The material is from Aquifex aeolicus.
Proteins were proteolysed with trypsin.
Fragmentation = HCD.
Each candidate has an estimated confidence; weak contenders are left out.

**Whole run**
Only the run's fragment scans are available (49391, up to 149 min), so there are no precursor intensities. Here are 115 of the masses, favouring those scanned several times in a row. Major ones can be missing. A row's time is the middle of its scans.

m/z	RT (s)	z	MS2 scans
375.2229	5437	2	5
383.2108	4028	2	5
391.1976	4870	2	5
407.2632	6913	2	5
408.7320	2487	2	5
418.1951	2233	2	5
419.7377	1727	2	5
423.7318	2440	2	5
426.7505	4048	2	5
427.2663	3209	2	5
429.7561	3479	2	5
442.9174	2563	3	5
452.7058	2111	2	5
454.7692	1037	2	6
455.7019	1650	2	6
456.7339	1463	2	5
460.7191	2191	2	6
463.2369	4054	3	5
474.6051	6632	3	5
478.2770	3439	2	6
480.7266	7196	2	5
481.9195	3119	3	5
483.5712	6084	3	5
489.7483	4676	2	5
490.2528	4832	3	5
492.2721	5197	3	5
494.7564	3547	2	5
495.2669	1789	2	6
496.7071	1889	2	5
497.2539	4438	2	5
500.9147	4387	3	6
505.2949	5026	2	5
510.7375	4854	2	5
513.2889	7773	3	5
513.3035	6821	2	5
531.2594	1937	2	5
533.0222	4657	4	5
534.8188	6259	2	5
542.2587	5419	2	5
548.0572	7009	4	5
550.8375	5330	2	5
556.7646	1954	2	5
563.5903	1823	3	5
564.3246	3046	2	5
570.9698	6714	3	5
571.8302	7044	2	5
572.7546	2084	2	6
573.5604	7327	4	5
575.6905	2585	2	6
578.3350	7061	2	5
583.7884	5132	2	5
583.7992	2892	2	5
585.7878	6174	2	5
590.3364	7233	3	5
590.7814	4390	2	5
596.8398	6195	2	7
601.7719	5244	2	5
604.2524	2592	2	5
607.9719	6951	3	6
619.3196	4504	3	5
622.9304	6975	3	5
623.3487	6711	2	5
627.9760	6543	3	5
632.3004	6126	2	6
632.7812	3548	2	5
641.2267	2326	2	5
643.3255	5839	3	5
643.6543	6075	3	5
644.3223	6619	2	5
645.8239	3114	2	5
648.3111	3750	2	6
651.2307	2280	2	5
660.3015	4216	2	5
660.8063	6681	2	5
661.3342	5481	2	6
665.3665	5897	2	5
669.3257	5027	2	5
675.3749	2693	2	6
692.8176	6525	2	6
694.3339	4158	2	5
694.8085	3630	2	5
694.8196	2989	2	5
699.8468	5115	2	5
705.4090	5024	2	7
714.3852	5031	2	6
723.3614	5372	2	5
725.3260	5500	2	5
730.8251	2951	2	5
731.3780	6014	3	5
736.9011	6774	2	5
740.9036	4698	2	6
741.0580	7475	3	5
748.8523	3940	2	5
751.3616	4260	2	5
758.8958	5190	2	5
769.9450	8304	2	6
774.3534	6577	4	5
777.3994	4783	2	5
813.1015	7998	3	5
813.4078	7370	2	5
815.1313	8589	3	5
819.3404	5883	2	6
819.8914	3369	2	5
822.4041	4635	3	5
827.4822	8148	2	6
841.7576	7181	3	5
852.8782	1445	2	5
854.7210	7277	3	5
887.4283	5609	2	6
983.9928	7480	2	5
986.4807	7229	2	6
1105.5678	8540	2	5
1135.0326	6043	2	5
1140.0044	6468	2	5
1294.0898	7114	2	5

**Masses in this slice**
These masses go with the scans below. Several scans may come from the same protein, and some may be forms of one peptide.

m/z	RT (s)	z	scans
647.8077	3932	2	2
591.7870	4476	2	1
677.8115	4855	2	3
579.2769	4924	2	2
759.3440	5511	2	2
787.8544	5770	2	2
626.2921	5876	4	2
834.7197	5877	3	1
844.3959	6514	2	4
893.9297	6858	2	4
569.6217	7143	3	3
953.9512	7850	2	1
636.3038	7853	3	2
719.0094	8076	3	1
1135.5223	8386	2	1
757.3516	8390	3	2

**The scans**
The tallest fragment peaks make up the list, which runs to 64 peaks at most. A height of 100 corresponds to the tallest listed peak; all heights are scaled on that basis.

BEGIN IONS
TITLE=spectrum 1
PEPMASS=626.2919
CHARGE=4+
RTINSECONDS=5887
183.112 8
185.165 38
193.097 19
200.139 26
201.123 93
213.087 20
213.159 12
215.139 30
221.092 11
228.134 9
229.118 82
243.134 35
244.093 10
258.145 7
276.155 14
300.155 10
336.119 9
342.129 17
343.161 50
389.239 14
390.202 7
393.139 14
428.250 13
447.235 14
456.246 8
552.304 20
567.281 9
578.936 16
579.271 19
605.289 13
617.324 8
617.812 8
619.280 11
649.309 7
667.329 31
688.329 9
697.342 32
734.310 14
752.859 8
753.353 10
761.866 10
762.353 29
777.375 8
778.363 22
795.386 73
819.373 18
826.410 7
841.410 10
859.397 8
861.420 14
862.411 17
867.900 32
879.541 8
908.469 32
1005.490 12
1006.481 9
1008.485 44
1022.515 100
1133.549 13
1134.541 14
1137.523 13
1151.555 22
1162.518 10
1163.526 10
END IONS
Fragment matches: 185.165 -> a2 | 213.159 -> b2 | 336.119 -> internal YGD | 342.129 -> internal PDE | 393.139 -> internal GYGD | 447.235 -> y3 | 567.281 -> y10++ | 578.936 -> y15+++ | 579.271 -> y15+++ iso1 | 605.289 -> b6 | 619.280 -> y5 | 688.329 -> y12-H2O++ | 697.342 -> y12++ | 734.310 -> y6 | 752.859 -> y13-H2O++ | 753.353 -> y13-NH3++ | 761.866 -> y13++ | 819.373 -> y14++ | 862.411 -> y7 | 867.900 -> y15++ | 1133.549 -> y10
Rank 1: VIGYGDYPDEPYTGIKN(deam)GDYHK (98%)

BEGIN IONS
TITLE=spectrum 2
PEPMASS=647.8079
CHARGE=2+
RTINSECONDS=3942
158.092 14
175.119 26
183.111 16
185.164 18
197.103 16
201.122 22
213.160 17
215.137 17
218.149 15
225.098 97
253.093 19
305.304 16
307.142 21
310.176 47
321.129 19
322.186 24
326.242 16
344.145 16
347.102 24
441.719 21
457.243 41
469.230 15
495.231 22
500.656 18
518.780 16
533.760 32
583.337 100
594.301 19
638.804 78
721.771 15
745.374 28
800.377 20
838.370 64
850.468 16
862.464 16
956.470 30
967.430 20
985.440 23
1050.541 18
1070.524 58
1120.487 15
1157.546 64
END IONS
Fragment matches: 197.103 -> a2 | 225.098 -> b2 | 310.176 -> y2 | 321.129 -> b3-H2O | 344.145 -> internal VED | 441.719 -> y7-NH3++ | 457.243 -> y3 | 495.231 -> b5 | 594.301 -> b6 | 638.804 -> precursor-H2O++ | 800.377 -> y6 | 838.370 -> b8 | 956.470 -> y8 | 967.430 -> b9-H2O | 985.440 -> b9 | 1070.524 -> y9 | 1157.546 -> y10
Rank 1: HSNGVVEDFYK (99%)

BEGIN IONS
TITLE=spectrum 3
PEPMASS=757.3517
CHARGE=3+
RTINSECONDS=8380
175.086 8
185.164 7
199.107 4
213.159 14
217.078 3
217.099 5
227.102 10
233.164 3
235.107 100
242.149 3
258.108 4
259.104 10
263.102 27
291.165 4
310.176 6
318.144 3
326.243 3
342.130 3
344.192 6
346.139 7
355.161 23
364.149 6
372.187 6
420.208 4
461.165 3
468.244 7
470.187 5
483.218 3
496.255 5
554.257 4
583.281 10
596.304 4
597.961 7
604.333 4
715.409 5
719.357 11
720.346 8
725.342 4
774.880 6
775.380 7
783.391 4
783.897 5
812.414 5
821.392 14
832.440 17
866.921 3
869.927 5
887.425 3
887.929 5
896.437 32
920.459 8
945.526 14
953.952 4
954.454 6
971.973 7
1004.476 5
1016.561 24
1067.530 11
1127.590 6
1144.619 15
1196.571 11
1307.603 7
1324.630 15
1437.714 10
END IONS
Fragment matches: 199.107 -> internal PE-CO | 227.102 -> internal PE | 235.107 -> a2 | 242.149 -> internal QI | 258.108 -> internal EQ | 263.102 -> b2 | 310.176 -> y2 | 342.130 -> internal DPE | 346.139 -> b3-H2O | 355.161 -> internal PEQ | 364.149 -> b3 | 461.165 -> b4-H2O | 468.244 -> internal PEQI | 470.187 -> internal DPEQ | 496.255 -> y3 | 583.281 -> y4 | 596.304 -> internal PEQIQ | 719.357 -> y11++ | 720.346 -> y5 | 725.342 -> internal PEQIQE | 774.880 -> y12-NH3++ | 775.380 -> y12-NH3++ iso1 | 783.391 -> y12++ | 783.897 -> y12++ iso1 | 821.392 -> y6 | 887.425 -> y14-H2O++ | 887.929 -> y14-NH3++ | 896.437 -> y14++ | 920.459 -> y7 | 953.952 -> y15++ | 954.454 -> y15++ iso1 | 1004.476 -> y16++ | 1067.530 -> y8 | 1196.571 -> y9 | 1307.603 -> y10-NH3 | 1324.630 -> y10 | 1437.714 -> y11
Rank 1: DFTDPEQIQEFVTHSWYK (99%)

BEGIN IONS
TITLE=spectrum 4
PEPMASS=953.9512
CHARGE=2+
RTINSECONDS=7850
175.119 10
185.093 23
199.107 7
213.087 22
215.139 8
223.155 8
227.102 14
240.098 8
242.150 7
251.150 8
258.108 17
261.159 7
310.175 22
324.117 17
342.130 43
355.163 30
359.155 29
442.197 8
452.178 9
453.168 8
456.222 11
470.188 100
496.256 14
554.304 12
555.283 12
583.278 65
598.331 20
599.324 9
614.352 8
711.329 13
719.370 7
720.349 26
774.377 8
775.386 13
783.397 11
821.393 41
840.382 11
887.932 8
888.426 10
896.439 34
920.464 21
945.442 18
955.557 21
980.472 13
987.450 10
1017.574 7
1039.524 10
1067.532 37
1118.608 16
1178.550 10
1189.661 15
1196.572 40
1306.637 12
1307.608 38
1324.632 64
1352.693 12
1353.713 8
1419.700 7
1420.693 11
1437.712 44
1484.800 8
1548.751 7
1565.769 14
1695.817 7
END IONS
Relative to scan 3, the neutral mass is about 363.15 Da lighter. Recurring here: that scan's y6, y7, y8, y9, y11, y11++, y12++ and y14++.
Fragment matches: 185.093 -> a2 | 199.107 -> internal PE-CO | 213.087 -> b2 | 227.102 -> internal PE | 240.098 -> internal EQ-H2O | 242.150 -> internal QI | 258.108 -> internal EQ | 310.175 -> y2 | 324.117 -> b3-H2O | 342.130 -> b3 | 355.163 -> internal PEQ | 442.197 -> a4 | 452.178 -> b4-H2O | 453.168 -> b4-NH3 | 470.188 -> b4 | 496.256 -> y3 | 583.278 -> b5 | 711.329 -> b6 | 719.370 -> y11++ | 720.349 -> y5 | 774.377 -> y12-H2O++ | 783.397 -> y12++ | 821.393 -> y6 | 840.382 -> b7 | 887.932 -> y14-NH3++ | 888.426 -> y14-NH3++ iso1 | 896.439 -> y14++ | 920.464 -> y7 | 945.442 -> precursor-NH3++ | 987.450 -> b8 | 1067.532 -> y8 | 1178.550 -> y9-H2O | 1196.572 -> y9 | 1306.637 -> y10-H2O | 1307.608 -> b11-NH3 | 1324.632 -> b11 | 1419.700 -> y11-H2O | 1420.693 -> y11-NH3 | 1437.712 -> y11 | 1548.751 -> y12-NH3 | 1565.769 -> y12
Rank 1: DPEQIQEFVTHSWYK (99%)

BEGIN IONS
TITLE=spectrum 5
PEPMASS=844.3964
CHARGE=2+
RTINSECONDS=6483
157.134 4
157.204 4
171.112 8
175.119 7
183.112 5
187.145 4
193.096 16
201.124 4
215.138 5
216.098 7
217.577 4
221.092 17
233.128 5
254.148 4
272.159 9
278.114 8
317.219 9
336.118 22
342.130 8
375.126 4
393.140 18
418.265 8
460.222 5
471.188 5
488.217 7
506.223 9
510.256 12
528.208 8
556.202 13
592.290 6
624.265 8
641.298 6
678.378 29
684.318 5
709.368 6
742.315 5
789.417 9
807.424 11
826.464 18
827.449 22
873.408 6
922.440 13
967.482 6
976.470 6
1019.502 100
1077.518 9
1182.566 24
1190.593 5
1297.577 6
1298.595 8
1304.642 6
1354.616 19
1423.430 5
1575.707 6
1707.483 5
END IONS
Fragment matches: 171.112 -> b2 | 193.096 -> internal GY-CO | 221.092 -> internal GY | 254.148 -> internal TGI-H2O | 272.159 -> internal TGI | 278.114 -> internal GYG | 317.219 -> y3 | 336.118 -> internal YGD | 342.130 -> internal PDE | 393.140 -> internal GYGD | 418.265 -> y4 | 488.217 -> b5-H2O | 506.223 -> b5 | 510.256 -> y9++ | 678.378 -> y6 | 789.417 -> y7-H2O | 807.424 -> y7 | 922.440 -> y8 | 1019.502 -> y9 | 1182.566 -> y10 | 1297.577 -> y11 | 1354.616 -> y12
Rank 1: IGYGDYPDEPYTGIK (99%)

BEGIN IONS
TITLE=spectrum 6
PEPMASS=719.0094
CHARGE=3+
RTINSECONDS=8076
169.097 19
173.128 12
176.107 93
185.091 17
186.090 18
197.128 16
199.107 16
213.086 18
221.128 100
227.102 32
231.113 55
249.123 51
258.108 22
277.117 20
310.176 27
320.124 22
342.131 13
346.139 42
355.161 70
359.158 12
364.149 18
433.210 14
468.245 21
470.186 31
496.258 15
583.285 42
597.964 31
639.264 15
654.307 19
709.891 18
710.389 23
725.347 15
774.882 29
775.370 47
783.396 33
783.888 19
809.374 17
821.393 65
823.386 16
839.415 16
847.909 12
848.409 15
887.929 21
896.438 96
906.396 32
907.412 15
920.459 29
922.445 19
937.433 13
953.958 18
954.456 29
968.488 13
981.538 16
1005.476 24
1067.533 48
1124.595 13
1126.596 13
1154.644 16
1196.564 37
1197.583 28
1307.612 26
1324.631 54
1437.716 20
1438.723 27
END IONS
Compared with scan 3, the neutral mass is about 115.03 Da lighter. Shared peaks include that scan's y7, y8, y9, y10, y11, y12++, y14++ and y15++. Shifted by that mass: that scan's b3 to 249.123 (b2 here).
Fragment matches: 185.091 -> internal DP-CO | 199.107 -> internal PE-CO | 213.086 -> internal DP | 221.128 -> a2 | 227.102 -> internal PE | 231.113 -> b2-H2O | 249.123 -> b2 | 258.108 -> internal EQ | 277.117 -> internal EF | 310.176 -> y2 | 342.131 -> internal DPE | 346.139 -> b3-H2O | 355.161 -> internal PEQ | 364.149 -> b3 | 468.245 -> internal PEQI | 470.186 -> internal DPEQ | 496.258 -> y3 | 583.285 -> y4 | 597.964 -> y14+++ | 654.307 -> y10-NH3++ | 725.347 -> internal PEQIQE | 774.882 -> y12-NH3++ | 783.396 -> y12++ | 821.393 -> y6 | 847.909 -> y13++ | 848.409 -> y13++ iso1 | 887.929 -> y14-NH3++ | 896.438 -> y14++ | 920.459 -> y7 | 953.958 -> y15++ | 954.456 -> y15++ iso1 | 1067.533 -> y8 | 1196.564 -> y9 | 1307.612 -> y10-NH3 | 1324.631 -> y10 | 1437.716 -> y11 | 1438.723 -> y11 iso1
Rank 1: FTDPEQIQEFVTHSWYK (99%)

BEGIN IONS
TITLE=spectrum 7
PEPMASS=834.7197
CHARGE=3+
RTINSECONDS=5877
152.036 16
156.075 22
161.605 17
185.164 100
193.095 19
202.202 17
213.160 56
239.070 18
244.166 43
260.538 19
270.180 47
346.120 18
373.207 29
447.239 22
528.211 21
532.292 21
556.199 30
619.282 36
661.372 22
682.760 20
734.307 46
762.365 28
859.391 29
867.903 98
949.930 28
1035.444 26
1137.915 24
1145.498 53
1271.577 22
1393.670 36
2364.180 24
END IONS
The same neutral mass as scan 1, in a different charge state and at about the same time. Recurring here: scan 1's b2, y3, y5, y6 and y15++.
Fragment matches: 185.164 -> a2 | 213.160 -> b2 | 270.180 -> b3 | 447.239 -> y3 | 619.282 -> y5 | 734.307 -> y6 | 859.391 -> y15-NH3++ | 867.903 -> y15++ | 1035.444 -> y18++ | 1145.498 -> y20++ | 1393.670 -> y12
Rank 1: VIGYGDYPDEPYTGIKN(deam)GDYHK (90%)

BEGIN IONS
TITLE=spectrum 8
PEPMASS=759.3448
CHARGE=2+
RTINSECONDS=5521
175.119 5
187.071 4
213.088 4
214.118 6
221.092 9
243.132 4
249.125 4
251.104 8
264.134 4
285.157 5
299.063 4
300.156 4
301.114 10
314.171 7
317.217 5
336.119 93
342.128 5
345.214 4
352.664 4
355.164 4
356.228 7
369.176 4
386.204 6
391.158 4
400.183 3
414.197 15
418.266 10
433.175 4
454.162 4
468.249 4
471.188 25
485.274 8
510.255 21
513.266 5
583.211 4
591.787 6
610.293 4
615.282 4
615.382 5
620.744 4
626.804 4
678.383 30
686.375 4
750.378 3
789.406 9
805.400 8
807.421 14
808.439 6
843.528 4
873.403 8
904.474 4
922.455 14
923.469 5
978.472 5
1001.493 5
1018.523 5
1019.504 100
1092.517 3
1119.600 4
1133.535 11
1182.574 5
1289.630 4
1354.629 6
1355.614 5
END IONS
Against scan 5, the neutral mass is about 170.10 Da lighter. Recurring here: scan 5's y4, y6, y7, y8, y9, y9++, y10 and y12. Shifted by that mass: that scan's b5 to 336.119 (b3 here).
Fragment matches: 213.088 -> internal PD | 221.092 -> b2 | 317.217 -> y3 | 336.119 -> b3 | 342.128 -> internal PDE | 418.266 -> y4 | 510.255 -> y9++ | 591.787 -> y10++ | 678.383 -> y6 | 789.406 -> y7-H2O | 807.421 -> y7 | 922.455 -> y8 | 1001.493 -> y9-H2O | 1019.504 -> y9 | 1182.574 -> y10 | 1354.629 -> y12
Rank 1: YGDYPDEPYTGIK (99%)

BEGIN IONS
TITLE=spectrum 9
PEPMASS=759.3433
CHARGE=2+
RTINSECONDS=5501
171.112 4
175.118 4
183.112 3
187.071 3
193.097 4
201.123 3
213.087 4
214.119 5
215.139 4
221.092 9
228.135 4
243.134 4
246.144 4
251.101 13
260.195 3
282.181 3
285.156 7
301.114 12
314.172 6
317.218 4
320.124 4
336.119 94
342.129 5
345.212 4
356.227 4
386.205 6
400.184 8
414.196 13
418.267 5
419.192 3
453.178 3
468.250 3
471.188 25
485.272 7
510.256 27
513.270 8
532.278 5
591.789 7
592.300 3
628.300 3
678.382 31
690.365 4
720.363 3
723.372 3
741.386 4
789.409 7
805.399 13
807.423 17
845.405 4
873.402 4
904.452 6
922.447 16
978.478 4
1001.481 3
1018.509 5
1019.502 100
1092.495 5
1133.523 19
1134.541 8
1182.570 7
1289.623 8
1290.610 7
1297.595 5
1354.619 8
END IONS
Same precursor as scan 8 and at about the same time. The peaks in common include that scan's y6, y7, y8, y9, y9++, y10, y10++ and y12.
Fragment matches: 171.112 -> internal GI | 193.097 -> a2 | 213.087 -> internal PD | 221.092 -> b2 | 260.195 -> y2 | 317.218 -> y3 | 336.119 -> b3 | 342.129 -> internal PDE | 418.267 -> y4 | 419.192 -> internal PYTG | 510.256 -> y9++ | 532.278 -> internal PYTGI | 591.789 -> y10++ | 678.382 -> y6 | 789.409 -> y7-H2O | 807.423 -> y7 | 922.447 -> y8 | 1001.481 -> y9-H2O | 1019.502 -> y9 | 1182.570 -> y10 | 1297.595 -> y11 | 1354.619 -> y12
Rank 1: YGDYPDEPYTGIK (99%)

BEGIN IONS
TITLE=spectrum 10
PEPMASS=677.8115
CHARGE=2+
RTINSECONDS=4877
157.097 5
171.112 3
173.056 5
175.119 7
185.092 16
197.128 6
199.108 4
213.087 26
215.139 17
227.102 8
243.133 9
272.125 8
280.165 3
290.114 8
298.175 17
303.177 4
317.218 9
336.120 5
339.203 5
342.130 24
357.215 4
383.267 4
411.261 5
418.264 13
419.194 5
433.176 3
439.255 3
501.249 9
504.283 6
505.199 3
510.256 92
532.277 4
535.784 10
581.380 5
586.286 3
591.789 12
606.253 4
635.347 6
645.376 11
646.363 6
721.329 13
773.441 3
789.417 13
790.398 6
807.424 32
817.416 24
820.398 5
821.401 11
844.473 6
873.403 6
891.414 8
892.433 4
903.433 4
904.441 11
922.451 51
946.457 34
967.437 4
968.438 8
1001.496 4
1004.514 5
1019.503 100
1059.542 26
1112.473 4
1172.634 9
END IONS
Compared with scan 9, this peptide measures about 163.06 Da lighter. Recurring here: that scan's y3, y4, y7, y8, y9, y9++ and y10++. Shifted by that mass: scan 9's b3 to 173.056 (b2 here).
Fragment matches: 171.112 -> internal GI | 173.056 -> b2 | 185.092 -> internal PD-CO | 199.108 -> internal EP-CO | 213.087 -> internal PD | 227.102 -> internal EP | 317.218 -> y3 | 336.120 -> b3 | 342.130 -> internal PDE | 418.264 -> y4 | 419.194 -> internal PYTG | 433.176 -> b4 | 501.249 -> y9-H2O++ | 510.256 -> y9++ | 532.277 -> internal PYTGI | 591.789 -> y10++ | 789.417 -> y7-H2O | 790.398 -> y7-NH3 | 807.424 -> y7 | 904.441 -> y8-H2O | 922.451 -> y8 | 1001.496 -> y9-H2O | 1019.503 -> y9
Rank 1: GDYPDEPYTGIK (99%)

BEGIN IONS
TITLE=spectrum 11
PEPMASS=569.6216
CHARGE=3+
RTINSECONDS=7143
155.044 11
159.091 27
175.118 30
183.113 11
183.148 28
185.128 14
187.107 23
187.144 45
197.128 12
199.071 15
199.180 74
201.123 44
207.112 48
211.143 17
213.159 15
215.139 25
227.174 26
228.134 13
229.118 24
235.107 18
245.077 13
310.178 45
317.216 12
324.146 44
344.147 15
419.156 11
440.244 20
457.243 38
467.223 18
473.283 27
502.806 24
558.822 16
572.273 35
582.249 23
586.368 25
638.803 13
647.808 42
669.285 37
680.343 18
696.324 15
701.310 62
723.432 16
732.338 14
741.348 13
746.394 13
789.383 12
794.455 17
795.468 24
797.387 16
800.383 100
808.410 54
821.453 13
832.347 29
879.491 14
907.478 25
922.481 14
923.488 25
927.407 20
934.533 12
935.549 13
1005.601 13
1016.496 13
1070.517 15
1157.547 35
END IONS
Compared with scan 2, this peptide measures about 412.24 Da heavier. The peaks in common include that scan's y2, y3, y6, y9 and y10. Moved by the same mass: that scan's b5 to 907.478 (b8 here).
Fragment matches: 159.091 -> imm(W) | 199.180 -> a2 | 227.174 -> b2 | 310.178 -> y2 | 344.147 -> internal VED | 457.243 -> y3 | 572.273 -> y4 | 638.803 -> y11-H2O++ | 647.808 -> y11++ | 701.310 -> y5 | 732.338 -> y12-NH3++ | 797.387 -> y13++ | 800.383 -> y6 | 808.410 -> b7 | 907.478 -> b8 | 1070.517 -> y9 | 1157.547 -> y10
Rank 1: ILWHSNGVVEDFYK (99%)

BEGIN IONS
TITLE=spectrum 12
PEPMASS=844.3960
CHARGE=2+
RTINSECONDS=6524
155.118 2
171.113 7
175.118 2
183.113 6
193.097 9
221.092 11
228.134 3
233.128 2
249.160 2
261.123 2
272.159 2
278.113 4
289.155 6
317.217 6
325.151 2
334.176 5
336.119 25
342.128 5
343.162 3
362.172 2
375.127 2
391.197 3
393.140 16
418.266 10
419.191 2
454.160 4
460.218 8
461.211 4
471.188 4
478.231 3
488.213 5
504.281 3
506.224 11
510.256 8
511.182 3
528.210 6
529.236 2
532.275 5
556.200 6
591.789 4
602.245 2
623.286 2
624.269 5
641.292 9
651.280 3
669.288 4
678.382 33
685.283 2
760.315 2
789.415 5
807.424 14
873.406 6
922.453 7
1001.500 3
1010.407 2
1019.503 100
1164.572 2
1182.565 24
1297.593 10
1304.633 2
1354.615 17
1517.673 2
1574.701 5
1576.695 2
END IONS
The same precursor as scan 5. Recurring here: scan 5's y6, y7, y8, y9, y9++, y10, y11 and y12.
Fragment matches: 171.113 -> b2 | 193.097 -> internal GY-CO | 221.092 -> internal GY | 233.128 -> internal YP-CO | 261.123 -> internal YP | 272.159 -> internal TGI | 278.113 -> internal GYG | 317.217 -> y3 | 334.176 -> b3 | 336.119 -> internal YGD | 342.128 -> internal PDE | 362.172 -> internal PYT | 391.197 -> b4 | 393.140 -> internal GYGD | 418.266 -> y4 | 419.191 -> internal PYTG | 478.231 -> a5 | 488.213 -> b5-H2O | 506.224 -> b5 | 510.256 -> y9++ | 532.275 -> internal PYTGI | 591.789 -> y10++ | 602.245 -> internal PDEPY | 641.292 -> a6 | 651.280 -> b6-H2O | 669.288 -> b6 | 678.382 -> y6 | 789.415 -> y7-H2O | 807.424 -> y7 | 922.453 -> y8 | 1001.500 -> y9-H2O | 1010.407 -> b9 | 1019.503 -> y9 | 1182.565 -> y10 | 1297.593 -> y11 | 1354.615 -> y12 | 1517.673 -> y13 | 1574.701 -> y14
Rank 1: IGYGDYPDEPYTGIK (99%)

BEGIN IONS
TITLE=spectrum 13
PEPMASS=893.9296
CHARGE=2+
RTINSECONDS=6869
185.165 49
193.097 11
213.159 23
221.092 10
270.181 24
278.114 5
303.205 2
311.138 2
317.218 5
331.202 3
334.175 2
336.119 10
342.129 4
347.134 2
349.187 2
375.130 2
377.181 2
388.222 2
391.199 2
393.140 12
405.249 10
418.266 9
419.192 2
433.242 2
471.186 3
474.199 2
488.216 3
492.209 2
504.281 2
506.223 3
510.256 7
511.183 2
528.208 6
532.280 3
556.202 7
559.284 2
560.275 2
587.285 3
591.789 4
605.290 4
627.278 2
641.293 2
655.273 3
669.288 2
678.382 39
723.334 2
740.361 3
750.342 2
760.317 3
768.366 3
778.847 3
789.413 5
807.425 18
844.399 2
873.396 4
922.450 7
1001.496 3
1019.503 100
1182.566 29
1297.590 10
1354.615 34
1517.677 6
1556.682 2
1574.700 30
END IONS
Compared with scan 5, this peptide measures about 99.07 Da heavier. The peaks in common include that scan's y6, y7, y8, y9, y9++, y10, y11 and y12. Shifted by that mass: that scan's b2 to 270.181 (b3 here), b5 to 605.290 (b6 here).
Fragment matches: 185.165 -> a2 | 193.097 -> internal GY-CO | 213.159 -> b2 | 221.092 -> internal GY | 270.181 -> b3 | 278.114 -> internal GYG | 317.218 -> y3 | 334.175 -> internal IGY | 336.119 -> internal YGD | 342.129 -> internal PDE | 391.199 -> internal IGYG | 393.140 -> internal GYGD | 405.249 -> a4 | 418.266 -> y4 | 419.192 -> internal PYTG | 433.242 -> b4 | 510.256 -> y9++ | 532.280 -> internal PYTGI | 587.285 -> b6-H2O | 591.789 -> y10++ | 605.290 -> b6 | 678.382 -> y6 | 750.342 -> b7-H2O | 778.847 -> y14-H2O++ | 789.413 -> y7-H2O | 807.425 -> y7 | 844.399 -> y15++ | 922.450 -> y8 | 1001.496 -> y9-H2O | 1019.503 -> y9 | 1182.566 -> y10 | 1297.590 -> y11 | 1354.615 -> y12 | 1517.677 -> y13 | 1556.682 -> y14-H2O | 1574.700 -> y14
Rank 1: VIGYGDYPDEPYTGIK (99%)

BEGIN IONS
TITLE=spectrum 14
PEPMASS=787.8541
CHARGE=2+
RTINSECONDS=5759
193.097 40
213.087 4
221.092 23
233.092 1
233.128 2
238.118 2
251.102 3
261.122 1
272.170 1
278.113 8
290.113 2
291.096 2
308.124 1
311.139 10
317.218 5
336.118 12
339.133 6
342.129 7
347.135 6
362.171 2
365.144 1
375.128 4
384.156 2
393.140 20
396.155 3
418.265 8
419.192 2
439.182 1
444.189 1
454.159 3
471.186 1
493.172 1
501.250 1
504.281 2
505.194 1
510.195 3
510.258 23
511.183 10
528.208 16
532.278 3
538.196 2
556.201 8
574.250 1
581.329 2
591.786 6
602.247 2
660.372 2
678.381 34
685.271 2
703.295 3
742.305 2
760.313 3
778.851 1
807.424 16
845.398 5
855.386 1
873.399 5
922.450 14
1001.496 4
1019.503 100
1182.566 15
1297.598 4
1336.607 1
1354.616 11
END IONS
Relative to scan 8, the neutral mass is about 57.02 Da heavier. Shared peaks include that scan's y6, y7, y8, y9, y9++, y10, y10++ and y12. Moved by the same mass: that scan's b2 to 278.113 (b3 here), b3 to 393.140 (b4 here).
Fragment matches: 193.097 -> a2 | 213.087 -> internal PD | 221.092 -> b2 | 233.128 -> internal YP-CO | 261.122 -> internal YP | 278.113 -> b3 | 317.218 -> y3 | 336.118 -> internal YGD | 342.129 -> internal PDE | 362.171 -> internal PYT | 365.144 -> a4 | 375.128 -> b4-H2O | 393.140 -> b4 | 418.265 -> y4 | 419.192 -> internal PYTG | 439.182 -> internal PDEP | 501.250 -> y9-H2O++ | 505.194 -> internal YPDE | 510.258 -> y9++ | 528.208 -> a5 | 532.278 -> internal PYTGI | 538.196 -> b5-H2O | 556.201 -> b5 | 581.329 -> y5 | 591.786 -> y10++ | 602.247 -> internal PDEPY | 660.372 -> y6-H2O | 678.381 -> y6 | 703.295 -> internal PDEPYT | 778.851 -> precursor-H2O++ | 807.424 -> y7 | 922.450 -> y8 | 1001.496 -> y9-H2O | 1019.503 -> y9 | 1182.566 -> y10 | 1297.598 -> y11 | 1336.607 -> y12-H2O | 1354.616 -> y12
Rank 1: GYGDYPDEPYTGIK (99%)

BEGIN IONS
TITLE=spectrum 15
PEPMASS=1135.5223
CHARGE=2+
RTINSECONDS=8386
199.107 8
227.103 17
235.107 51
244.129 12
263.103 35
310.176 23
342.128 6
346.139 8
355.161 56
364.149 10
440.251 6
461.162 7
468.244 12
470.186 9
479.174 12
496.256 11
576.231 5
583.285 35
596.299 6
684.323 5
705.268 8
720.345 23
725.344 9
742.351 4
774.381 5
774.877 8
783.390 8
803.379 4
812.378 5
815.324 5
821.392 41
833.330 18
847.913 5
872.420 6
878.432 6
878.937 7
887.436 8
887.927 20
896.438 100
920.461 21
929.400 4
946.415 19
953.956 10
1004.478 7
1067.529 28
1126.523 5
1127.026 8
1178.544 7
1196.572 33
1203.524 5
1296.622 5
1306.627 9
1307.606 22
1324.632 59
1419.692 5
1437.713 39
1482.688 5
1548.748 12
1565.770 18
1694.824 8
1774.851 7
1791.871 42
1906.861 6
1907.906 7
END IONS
The same neutral mass as scan 3, in a different charge state and at about the same time. The peaks in common include that scan's y8, y9, y10, y11, y12++, y14++, y15++ and y16++.
Fragment matches: 199.107 -> internal PE-CO | 227.103 -> internal PE | 235.107 -> a2 | 263.103 -> b2 | 310.176 -> y2 | 342.128 -> internal DPE | 346.139 -> b3-H2O | 355.161 -> internal PEQ | 364.149 -> b3 | 461.162 -> b4-H2O | 468.244 -> internal PEQI | 470.186 -> internal DPEQ | 479.174 -> b4 | 496.256 -> y3 | 576.231 -> b5 | 583.285 -> y4 | 596.299 -> internal PEQIQ | 705.268 -> b6 | 720.345 -> y5 | 725.344 -> internal PEQIQE | 774.381 -> y12-H2O++ | 774.877 -> y12-NH3++ | 783.390 -> y12++ | 803.379 -> y6-H2O | 815.324 -> b7-H2O | 821.392 -> y6 | 833.330 -> b7 | 847.913 -> y13++ | 887.436 -> y14-H2O++ | 887.927 -> y14-NH3++ | 896.438 -> y14++ | 920.461 -> y7 | 946.415 -> b8 | 953.956 -> y15++ | 1004.478 -> y16++ | 1067.529 -> y8 | 1126.523 -> precursor-H2O++ | 1127.026 -> precursor-H2O++ iso1 | 1196.572 -> y9 | 1203.524 -> b10 | 1306.627 -> y10-H2O | 1307.606 -> y10-NH3 | 1324.632 -> y10 | 1419.692 -> y11-H2O | 1437.713 -> y11 | 1548.748 -> y12-NH3 | 1565.770 -> y12 | 1694.824 -> y13 | 1774.851 -> y14-NH3 | 1791.871 -> y14
Rank 1: DFTDPEQIQEFVTHSWYK (99%)

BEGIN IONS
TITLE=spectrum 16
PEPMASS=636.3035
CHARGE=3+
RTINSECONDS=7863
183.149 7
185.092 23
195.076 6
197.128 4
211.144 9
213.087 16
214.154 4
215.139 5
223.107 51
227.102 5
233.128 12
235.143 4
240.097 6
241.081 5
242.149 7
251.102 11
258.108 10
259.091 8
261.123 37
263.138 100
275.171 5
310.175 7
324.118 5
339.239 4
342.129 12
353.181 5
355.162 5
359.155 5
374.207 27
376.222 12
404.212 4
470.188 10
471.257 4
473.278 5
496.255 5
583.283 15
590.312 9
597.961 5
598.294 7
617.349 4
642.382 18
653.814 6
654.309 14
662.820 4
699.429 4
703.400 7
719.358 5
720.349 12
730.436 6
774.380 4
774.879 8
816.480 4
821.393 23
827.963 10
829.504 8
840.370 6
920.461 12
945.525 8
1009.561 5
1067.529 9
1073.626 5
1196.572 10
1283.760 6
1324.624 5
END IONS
Same neutral mass as scan 4, at another charge and at about the same time. Recurring here: scan 4's y2, y3, y5, y6, y7, y8, y9 and y11++.
Fragment matches: 185.092 -> a2 | 195.076 -> b2-H2O | 213.087 -> b2 | 310.175 -> y2 | 324.118 -> b3-H2O | 342.129 -> b3 | 355.162 -> internal PEQ | 470.188 -> b4 | 496.255 -> y3 | 597.961 -> y14+++ | 598.294 -> y14+++ iso1 | 719.358 -> y11++ | 720.349 -> y5 | 774.380 -> y12-H2O++ | 774.879 -> y12-NH3++ | 821.393 -> y6 | 840.370 -> b7 | 920.461 -> y7 | 1067.529 -> y8 | 1196.572 -> y9 | 1324.624 -> b11
Rank 1: DPEQIQEFVTHSWYK (99%)

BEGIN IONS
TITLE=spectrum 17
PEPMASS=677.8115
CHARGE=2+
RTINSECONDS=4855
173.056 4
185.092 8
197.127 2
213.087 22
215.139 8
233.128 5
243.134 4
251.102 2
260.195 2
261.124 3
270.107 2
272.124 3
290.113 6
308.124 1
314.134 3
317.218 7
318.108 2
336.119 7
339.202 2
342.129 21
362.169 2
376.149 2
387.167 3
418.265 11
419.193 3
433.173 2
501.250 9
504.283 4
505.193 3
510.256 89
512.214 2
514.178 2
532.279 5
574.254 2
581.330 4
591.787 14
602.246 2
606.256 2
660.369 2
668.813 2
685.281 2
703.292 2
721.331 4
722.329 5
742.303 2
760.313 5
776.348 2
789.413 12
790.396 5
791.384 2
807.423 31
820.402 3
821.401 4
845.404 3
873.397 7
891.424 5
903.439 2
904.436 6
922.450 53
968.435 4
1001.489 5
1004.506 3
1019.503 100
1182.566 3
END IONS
Same precursor as scan 10 and at about the same time. Recurring here: scan 10's b4, y3, y4, y7, y8, y9, y9++ and y10++.
Fragment matches: 173.056 -> b2 | 185.092 -> internal PD-CO | 213.087 -> internal PD | 233.128 -> internal YP-CO | 260.195 -> y2 | 261.124 -> internal YP | 308.124 -> a3 | 317.218 -> y3 | 318.108 -> b3-H2O | 336.119 -> b3 | 342.129 -> internal PDE | 362.169 -> internal PYT | 376.149 -> internal DYP | 418.265 -> y4 | 419.193 -> internal PYTG | 433.173 -> b4 | 501.250 -> y9-H2O++ | 505.193 -> internal YPDE | 510.256 -> y9++ | 532.279 -> internal PYTGI | 581.330 -> y5 | 591.787 -> y10++ | 602.246 -> internal PDEPY | 660.369 -> y6-H2O | 703.292 -> internal PDEPYT | 789.413 -> y7-H2O | 790.396 -> y7-NH3 | 807.423 -> y7 | 904.436 -> y8-H2O | 922.450 -> y8 | 1001.489 -> y9-H2O | 1019.503 -> y9 | 1182.566 -> y10
Rank 1: GDYPDEPYTGIK (99%)

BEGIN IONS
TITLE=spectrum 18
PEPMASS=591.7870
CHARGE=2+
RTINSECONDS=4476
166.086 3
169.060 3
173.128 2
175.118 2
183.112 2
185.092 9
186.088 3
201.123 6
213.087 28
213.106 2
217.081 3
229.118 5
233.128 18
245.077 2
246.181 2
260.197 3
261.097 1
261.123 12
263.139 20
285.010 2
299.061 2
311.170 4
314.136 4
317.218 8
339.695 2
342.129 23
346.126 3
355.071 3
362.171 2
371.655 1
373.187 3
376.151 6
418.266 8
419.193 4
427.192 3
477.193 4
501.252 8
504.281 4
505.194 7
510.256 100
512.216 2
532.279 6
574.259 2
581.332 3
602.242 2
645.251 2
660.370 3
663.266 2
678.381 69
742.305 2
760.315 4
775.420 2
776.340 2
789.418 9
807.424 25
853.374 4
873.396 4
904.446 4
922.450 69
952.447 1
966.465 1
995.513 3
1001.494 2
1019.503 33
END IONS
Relative to scan 10, this peptide measures about 172.05 Da lighter. The peaks in common include that scan's y3, y4, y7, y8, y9 and y9++. Shifted by that mass: that scan's b4 to 261.123 (b2 here).
Fragment matches: 185.092 -> internal PD-CO | 213.087 -> internal PD | 217.081 -> internal DE-CO | 233.128 -> a2 | 245.077 -> internal DE | 260.197 -> y2 | 261.123 -> b2 | 317.218 -> y3 | 339.695 -> y6++ | 342.129 -> internal PDE | 362.171 -> internal PYT | 376.151 -> b3 | 418.266 -> y4 | 419.193 -> internal PYTG | 501.252 -> y9-H2O++ | 505.194 -> b4 | 510.256 -> y9++ | 532.279 -> internal PYTGI | 581.332 -> y5 | 602.242 -> b5 | 660.370 -> y6-H2O | 678.381 -> y6 | 789.418 -> y7-H2O | 807.424 -> y7 | 904.446 -> y8-H2O | 922.450 -> y8 | 1001.494 -> y9-H2O | 1019.503 -> y9
Rank 1: YPDEPYTGIK (99%)

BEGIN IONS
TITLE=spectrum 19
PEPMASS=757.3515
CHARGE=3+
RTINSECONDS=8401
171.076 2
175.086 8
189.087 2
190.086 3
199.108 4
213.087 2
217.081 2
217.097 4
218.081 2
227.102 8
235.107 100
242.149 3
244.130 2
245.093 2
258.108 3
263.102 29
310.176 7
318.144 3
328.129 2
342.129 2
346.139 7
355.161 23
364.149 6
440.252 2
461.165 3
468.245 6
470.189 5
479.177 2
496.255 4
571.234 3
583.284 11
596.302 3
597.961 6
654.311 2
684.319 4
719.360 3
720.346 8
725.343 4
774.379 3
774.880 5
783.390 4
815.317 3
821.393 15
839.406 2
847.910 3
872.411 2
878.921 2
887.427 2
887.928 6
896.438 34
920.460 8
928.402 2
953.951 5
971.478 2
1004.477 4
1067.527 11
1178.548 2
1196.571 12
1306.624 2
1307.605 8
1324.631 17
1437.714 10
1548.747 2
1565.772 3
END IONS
The same precursor as scan 3 and at about the same time. Recurring here: that scan's y9, y10, y11, y11++, y12++, y14++, y15++ and y16++.
Fragment matches: 189.087 -> internal TD-CO | 199.108 -> internal PE-CO | 213.087 -> internal DP | 217.081 -> internal TD | 227.102 -> internal PE | 235.107 -> a2 | 242.149 -> internal QI | 245.093 -> b2-H2O | 258.108 -> internal EQ | 263.102 -> b2 | 310.176 -> y2 | 342.129 -> internal DPE | 346.139 -> b3-H2O | 355.161 -> internal PEQ | 364.149 -> b3 | 461.165 -> b4-H2O | 468.245 -> internal PEQI | 470.189 -> internal DPEQ | 479.177 -> b4 | 496.255 -> y3 | 583.284 -> y4 | 596.302 -> internal PEQIQ | 654.311 -> y10-NH3++ | 719.360 -> y11++ | 720.346 -> y5 | 725.343 -> internal PEQIQE | 774.379 -> y12-H2O++ | 774.880 -> y12-NH3++ | 783.390 -> y12++ | 815.317 -> b7-H2O | 821.393 -> y6 | 847.910 -> y13++ | 887.427 -> y14-H2O++ | 887.928 -> y14-NH3++ | 896.438 -> y14++ | 920.460 -> y7 | 928.402 -> b8-H2O | 953.951 -> y15++ | 1004.477 -> y16++ | 1067.527 -> y8 | 1196.571 -> y9 | 1306.624 -> y10-H2O | 1307.605 -> y10-NH3 | 1324.631 -> y10 | 1437.714 -> y11 | 1548.747 -> y12-NH3 | 1565.772 -> y12
Rank 1: DFTDPEQIQEFVTHSWYK (99%)

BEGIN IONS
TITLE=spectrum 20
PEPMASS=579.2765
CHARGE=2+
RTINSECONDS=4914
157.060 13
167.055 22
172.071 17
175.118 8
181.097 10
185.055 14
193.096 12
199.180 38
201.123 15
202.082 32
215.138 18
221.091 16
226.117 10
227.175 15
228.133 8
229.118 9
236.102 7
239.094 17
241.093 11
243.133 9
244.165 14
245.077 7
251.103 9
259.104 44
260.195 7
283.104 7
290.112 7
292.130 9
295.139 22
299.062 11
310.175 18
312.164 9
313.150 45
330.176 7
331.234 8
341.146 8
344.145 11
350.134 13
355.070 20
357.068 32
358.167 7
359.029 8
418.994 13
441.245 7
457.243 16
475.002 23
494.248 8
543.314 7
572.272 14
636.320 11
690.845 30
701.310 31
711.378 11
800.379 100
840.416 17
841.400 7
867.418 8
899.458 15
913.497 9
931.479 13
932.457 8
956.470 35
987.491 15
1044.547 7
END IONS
Against scan 2, the neutral mass is about 137.06 Da lighter. Recurring here: that scan's y2, y6 and y8. Moved by the same mass: that scan's b5 to 358.167 (b4 here), b6 to 457.243 (b5 here), b8 to 701.310 (b7 here).
Fragment matches: 185.055 -> b2-NH3 | 202.082 -> b2 | 241.093 -> b3-H2O | 259.104 -> b3 | 310.175 -> y2 | 330.176 -> a4 | 341.146 -> b4-NH3 | 344.145 -> internal VED | 358.167 -> b4 | 457.243 -> b5 | 572.272 -> y4 | 701.310 -> b7 | 800.379 -> y6 | 899.458 -> y7 | 956.470 -> y8
Rank 1: SNGVVEDFYK (99%)

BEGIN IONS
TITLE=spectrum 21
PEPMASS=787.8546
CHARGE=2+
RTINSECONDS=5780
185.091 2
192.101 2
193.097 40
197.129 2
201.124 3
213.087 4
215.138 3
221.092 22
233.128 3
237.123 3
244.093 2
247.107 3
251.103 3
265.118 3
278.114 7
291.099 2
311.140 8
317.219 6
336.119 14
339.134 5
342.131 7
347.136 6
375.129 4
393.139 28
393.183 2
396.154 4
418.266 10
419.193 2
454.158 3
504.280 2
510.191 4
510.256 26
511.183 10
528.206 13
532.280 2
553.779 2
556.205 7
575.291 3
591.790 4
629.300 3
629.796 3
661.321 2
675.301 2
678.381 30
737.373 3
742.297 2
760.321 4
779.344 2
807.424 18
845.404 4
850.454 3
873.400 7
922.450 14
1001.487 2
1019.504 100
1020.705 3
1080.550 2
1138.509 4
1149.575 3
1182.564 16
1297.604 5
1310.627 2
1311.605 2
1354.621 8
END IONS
The same precursor as scan 14 and at about the same time. Shared peaks include scan 14's y7, y8, y9, y9++, y10, y10++, y11 and y12.
Fragment matches: 185.091 -> internal PD-CO | 193.097 -> a2 | 213.087 -> internal PD | 221.092 -> b2 | 237.123 -> internal YT-CO | 247.107 -> internal YT-H2O | 265.118 -> internal YT | 278.114 -> b3 | 317.219 -> y3 | 336.119 -> internal YGD | 342.131 -> internal PDE | 375.129 -> b4-H2O | 393.139 -> b4 | 418.266 -> y4 | 419.193 -> internal PYTG | 510.256 -> y9++ | 528.206 -> a5 | 532.280 -> internal PYTGI | 556.205 -> b5 | 591.790 -> y10++ | 678.381 -> y6 | 779.344 -> precursor-NH3++ | 807.424 -> y7 | 922.450 -> y8 | 1001.487 -> y9-H2O | 1019.504 -> y9 | 1182.564 -> y10 | 1297.604 -> y11 | 1354.621 -> y12
Rank 1: GYGDYPDEPYTGIK (99%)

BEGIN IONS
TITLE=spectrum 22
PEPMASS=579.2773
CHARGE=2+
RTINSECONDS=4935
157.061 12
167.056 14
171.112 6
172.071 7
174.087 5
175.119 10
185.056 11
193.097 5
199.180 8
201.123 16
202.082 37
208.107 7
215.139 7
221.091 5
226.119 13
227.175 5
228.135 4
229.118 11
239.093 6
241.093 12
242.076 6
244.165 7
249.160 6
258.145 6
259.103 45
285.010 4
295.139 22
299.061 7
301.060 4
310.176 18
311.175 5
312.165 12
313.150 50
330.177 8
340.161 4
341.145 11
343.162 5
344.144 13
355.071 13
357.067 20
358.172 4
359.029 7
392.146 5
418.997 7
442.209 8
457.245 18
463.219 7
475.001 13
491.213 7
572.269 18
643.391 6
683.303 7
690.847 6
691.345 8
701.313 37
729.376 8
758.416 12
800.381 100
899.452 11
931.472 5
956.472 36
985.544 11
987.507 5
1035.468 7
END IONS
Same precursor as scan 20 and at about the same time. The peaks in common include scan 20's b4, b5, b7, y2, y4, y6, y7 and y8.
Fragment matches: 172.071 -> internal NG | 174.087 -> a2 | 185.056 -> b2-NH3 | 201.123 -> internal VE-CO | 202.082 -> b2 | 229.118 -> internal VE | 241.093 -> b3-H2O | 242.076 -> b3-NH3 | 259.103 -> b3 | 310.176 -> y2 | 330.177 -> a4 | 340.161 -> b4-H2O | 341.145 -> b4-NH3 | 344.144 -> internal VED | 358.172 -> b4 | 392.146 -> internal EDF | 457.245 -> b5 | 491.213 -> internal VEDF | 572.269 -> y4 | 683.303 -> b7-H2O | 701.313 -> b7 | 800.381 -> y6 | 899.452 -> y7 | 956.472 -> y8
Rank 1: SNGVVEDFYK (99%)

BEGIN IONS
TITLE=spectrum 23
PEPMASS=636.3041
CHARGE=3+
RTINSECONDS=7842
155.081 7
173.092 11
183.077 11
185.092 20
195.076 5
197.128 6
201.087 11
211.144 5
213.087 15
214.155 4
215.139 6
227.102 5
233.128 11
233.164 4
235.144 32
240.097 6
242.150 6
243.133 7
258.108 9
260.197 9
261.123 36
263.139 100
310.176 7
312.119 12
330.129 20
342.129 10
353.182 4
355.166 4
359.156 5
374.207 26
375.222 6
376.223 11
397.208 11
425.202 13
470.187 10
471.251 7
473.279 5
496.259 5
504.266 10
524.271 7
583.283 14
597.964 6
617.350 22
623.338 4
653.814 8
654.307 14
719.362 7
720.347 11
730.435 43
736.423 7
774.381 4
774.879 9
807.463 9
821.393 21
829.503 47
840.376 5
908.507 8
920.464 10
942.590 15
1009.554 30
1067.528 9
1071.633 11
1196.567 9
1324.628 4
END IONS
The same precursor as scan 16 and at about the same time. Recurring here: that scan's y3, y5, y6, y7, y8, y9, y11++ and y14+++.
Fragment matches: 185.092 -> a2 | 195.076 -> b2-H2O | 213.087 -> b2 | 310.176 -> y2 | 342.129 -> b3 | 470.187 -> b4 | 496.259 -> y3 | 597.964 -> y14+++ | 653.814 -> b11-H2O++ | 654.307 -> b11-NH3++ | 719.362 -> y11++ | 720.347 -> y5 | 774.381 -> y12-H2O++ | 774.879 -> y12-NH3++ | 821.393 -> y6 | 840.376 -> b7 | 920.464 -> y7 | 1067.528 -> y8 | 1196.567 -> y9 | 1324.628 -> b11
Rank 1: DPEQIQEFVTHSWYK (99%)

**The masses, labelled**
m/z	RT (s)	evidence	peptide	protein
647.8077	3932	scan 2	HSNGVVEDFYK	mbhL1
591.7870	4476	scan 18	YPDEPYTGIK	mbhL1
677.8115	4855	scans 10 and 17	GDYPDEPYTGIK	mbhL1
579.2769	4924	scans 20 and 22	SNGVVEDFYK	mbhL1
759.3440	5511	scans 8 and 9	YGDYPDEPYTGIK	mbhL1
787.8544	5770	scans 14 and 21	GYGDYPDEPYTGIK	mbhL1
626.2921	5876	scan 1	VIGYGDYPDEPYTGIKN(deam)GDYHK	mbhL1
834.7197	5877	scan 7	VIGYGDYPDEPYTGIKN(deam)GDYHK	mbhL1
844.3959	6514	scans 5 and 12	IGYGDYPDEPYTGIK	mbhL1
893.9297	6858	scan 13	VIGYGDYPDEPYTGIK	mbhL1
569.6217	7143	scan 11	ILWHSNGVVEDFYK	mbhL1
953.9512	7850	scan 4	DPEQIQEFVTHSWYK	mbhL1
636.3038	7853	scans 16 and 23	DPEQIQEFVTHSWYK	mbhL1
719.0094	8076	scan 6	FTDPEQIQEFVTHSWYK	mbhL1
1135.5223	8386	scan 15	DFTDPEQIQEFVTHSWYK	mbhL1
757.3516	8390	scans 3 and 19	DFTDPEQIQEFVTHSWYK	mbhL1

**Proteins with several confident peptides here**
- Scans 1, 2, 3, 4, 5, 6, 7, 8, 9, 10, 11, 12, 13, 14, 15, 16, 17, 18, 19, 20, 21, 22 and 23: 13 peptides of Hydrogenase large subunit (mbhL1, O66895). These scans cover residues 309-330, 332-345 and 359-376 of its 633 residues.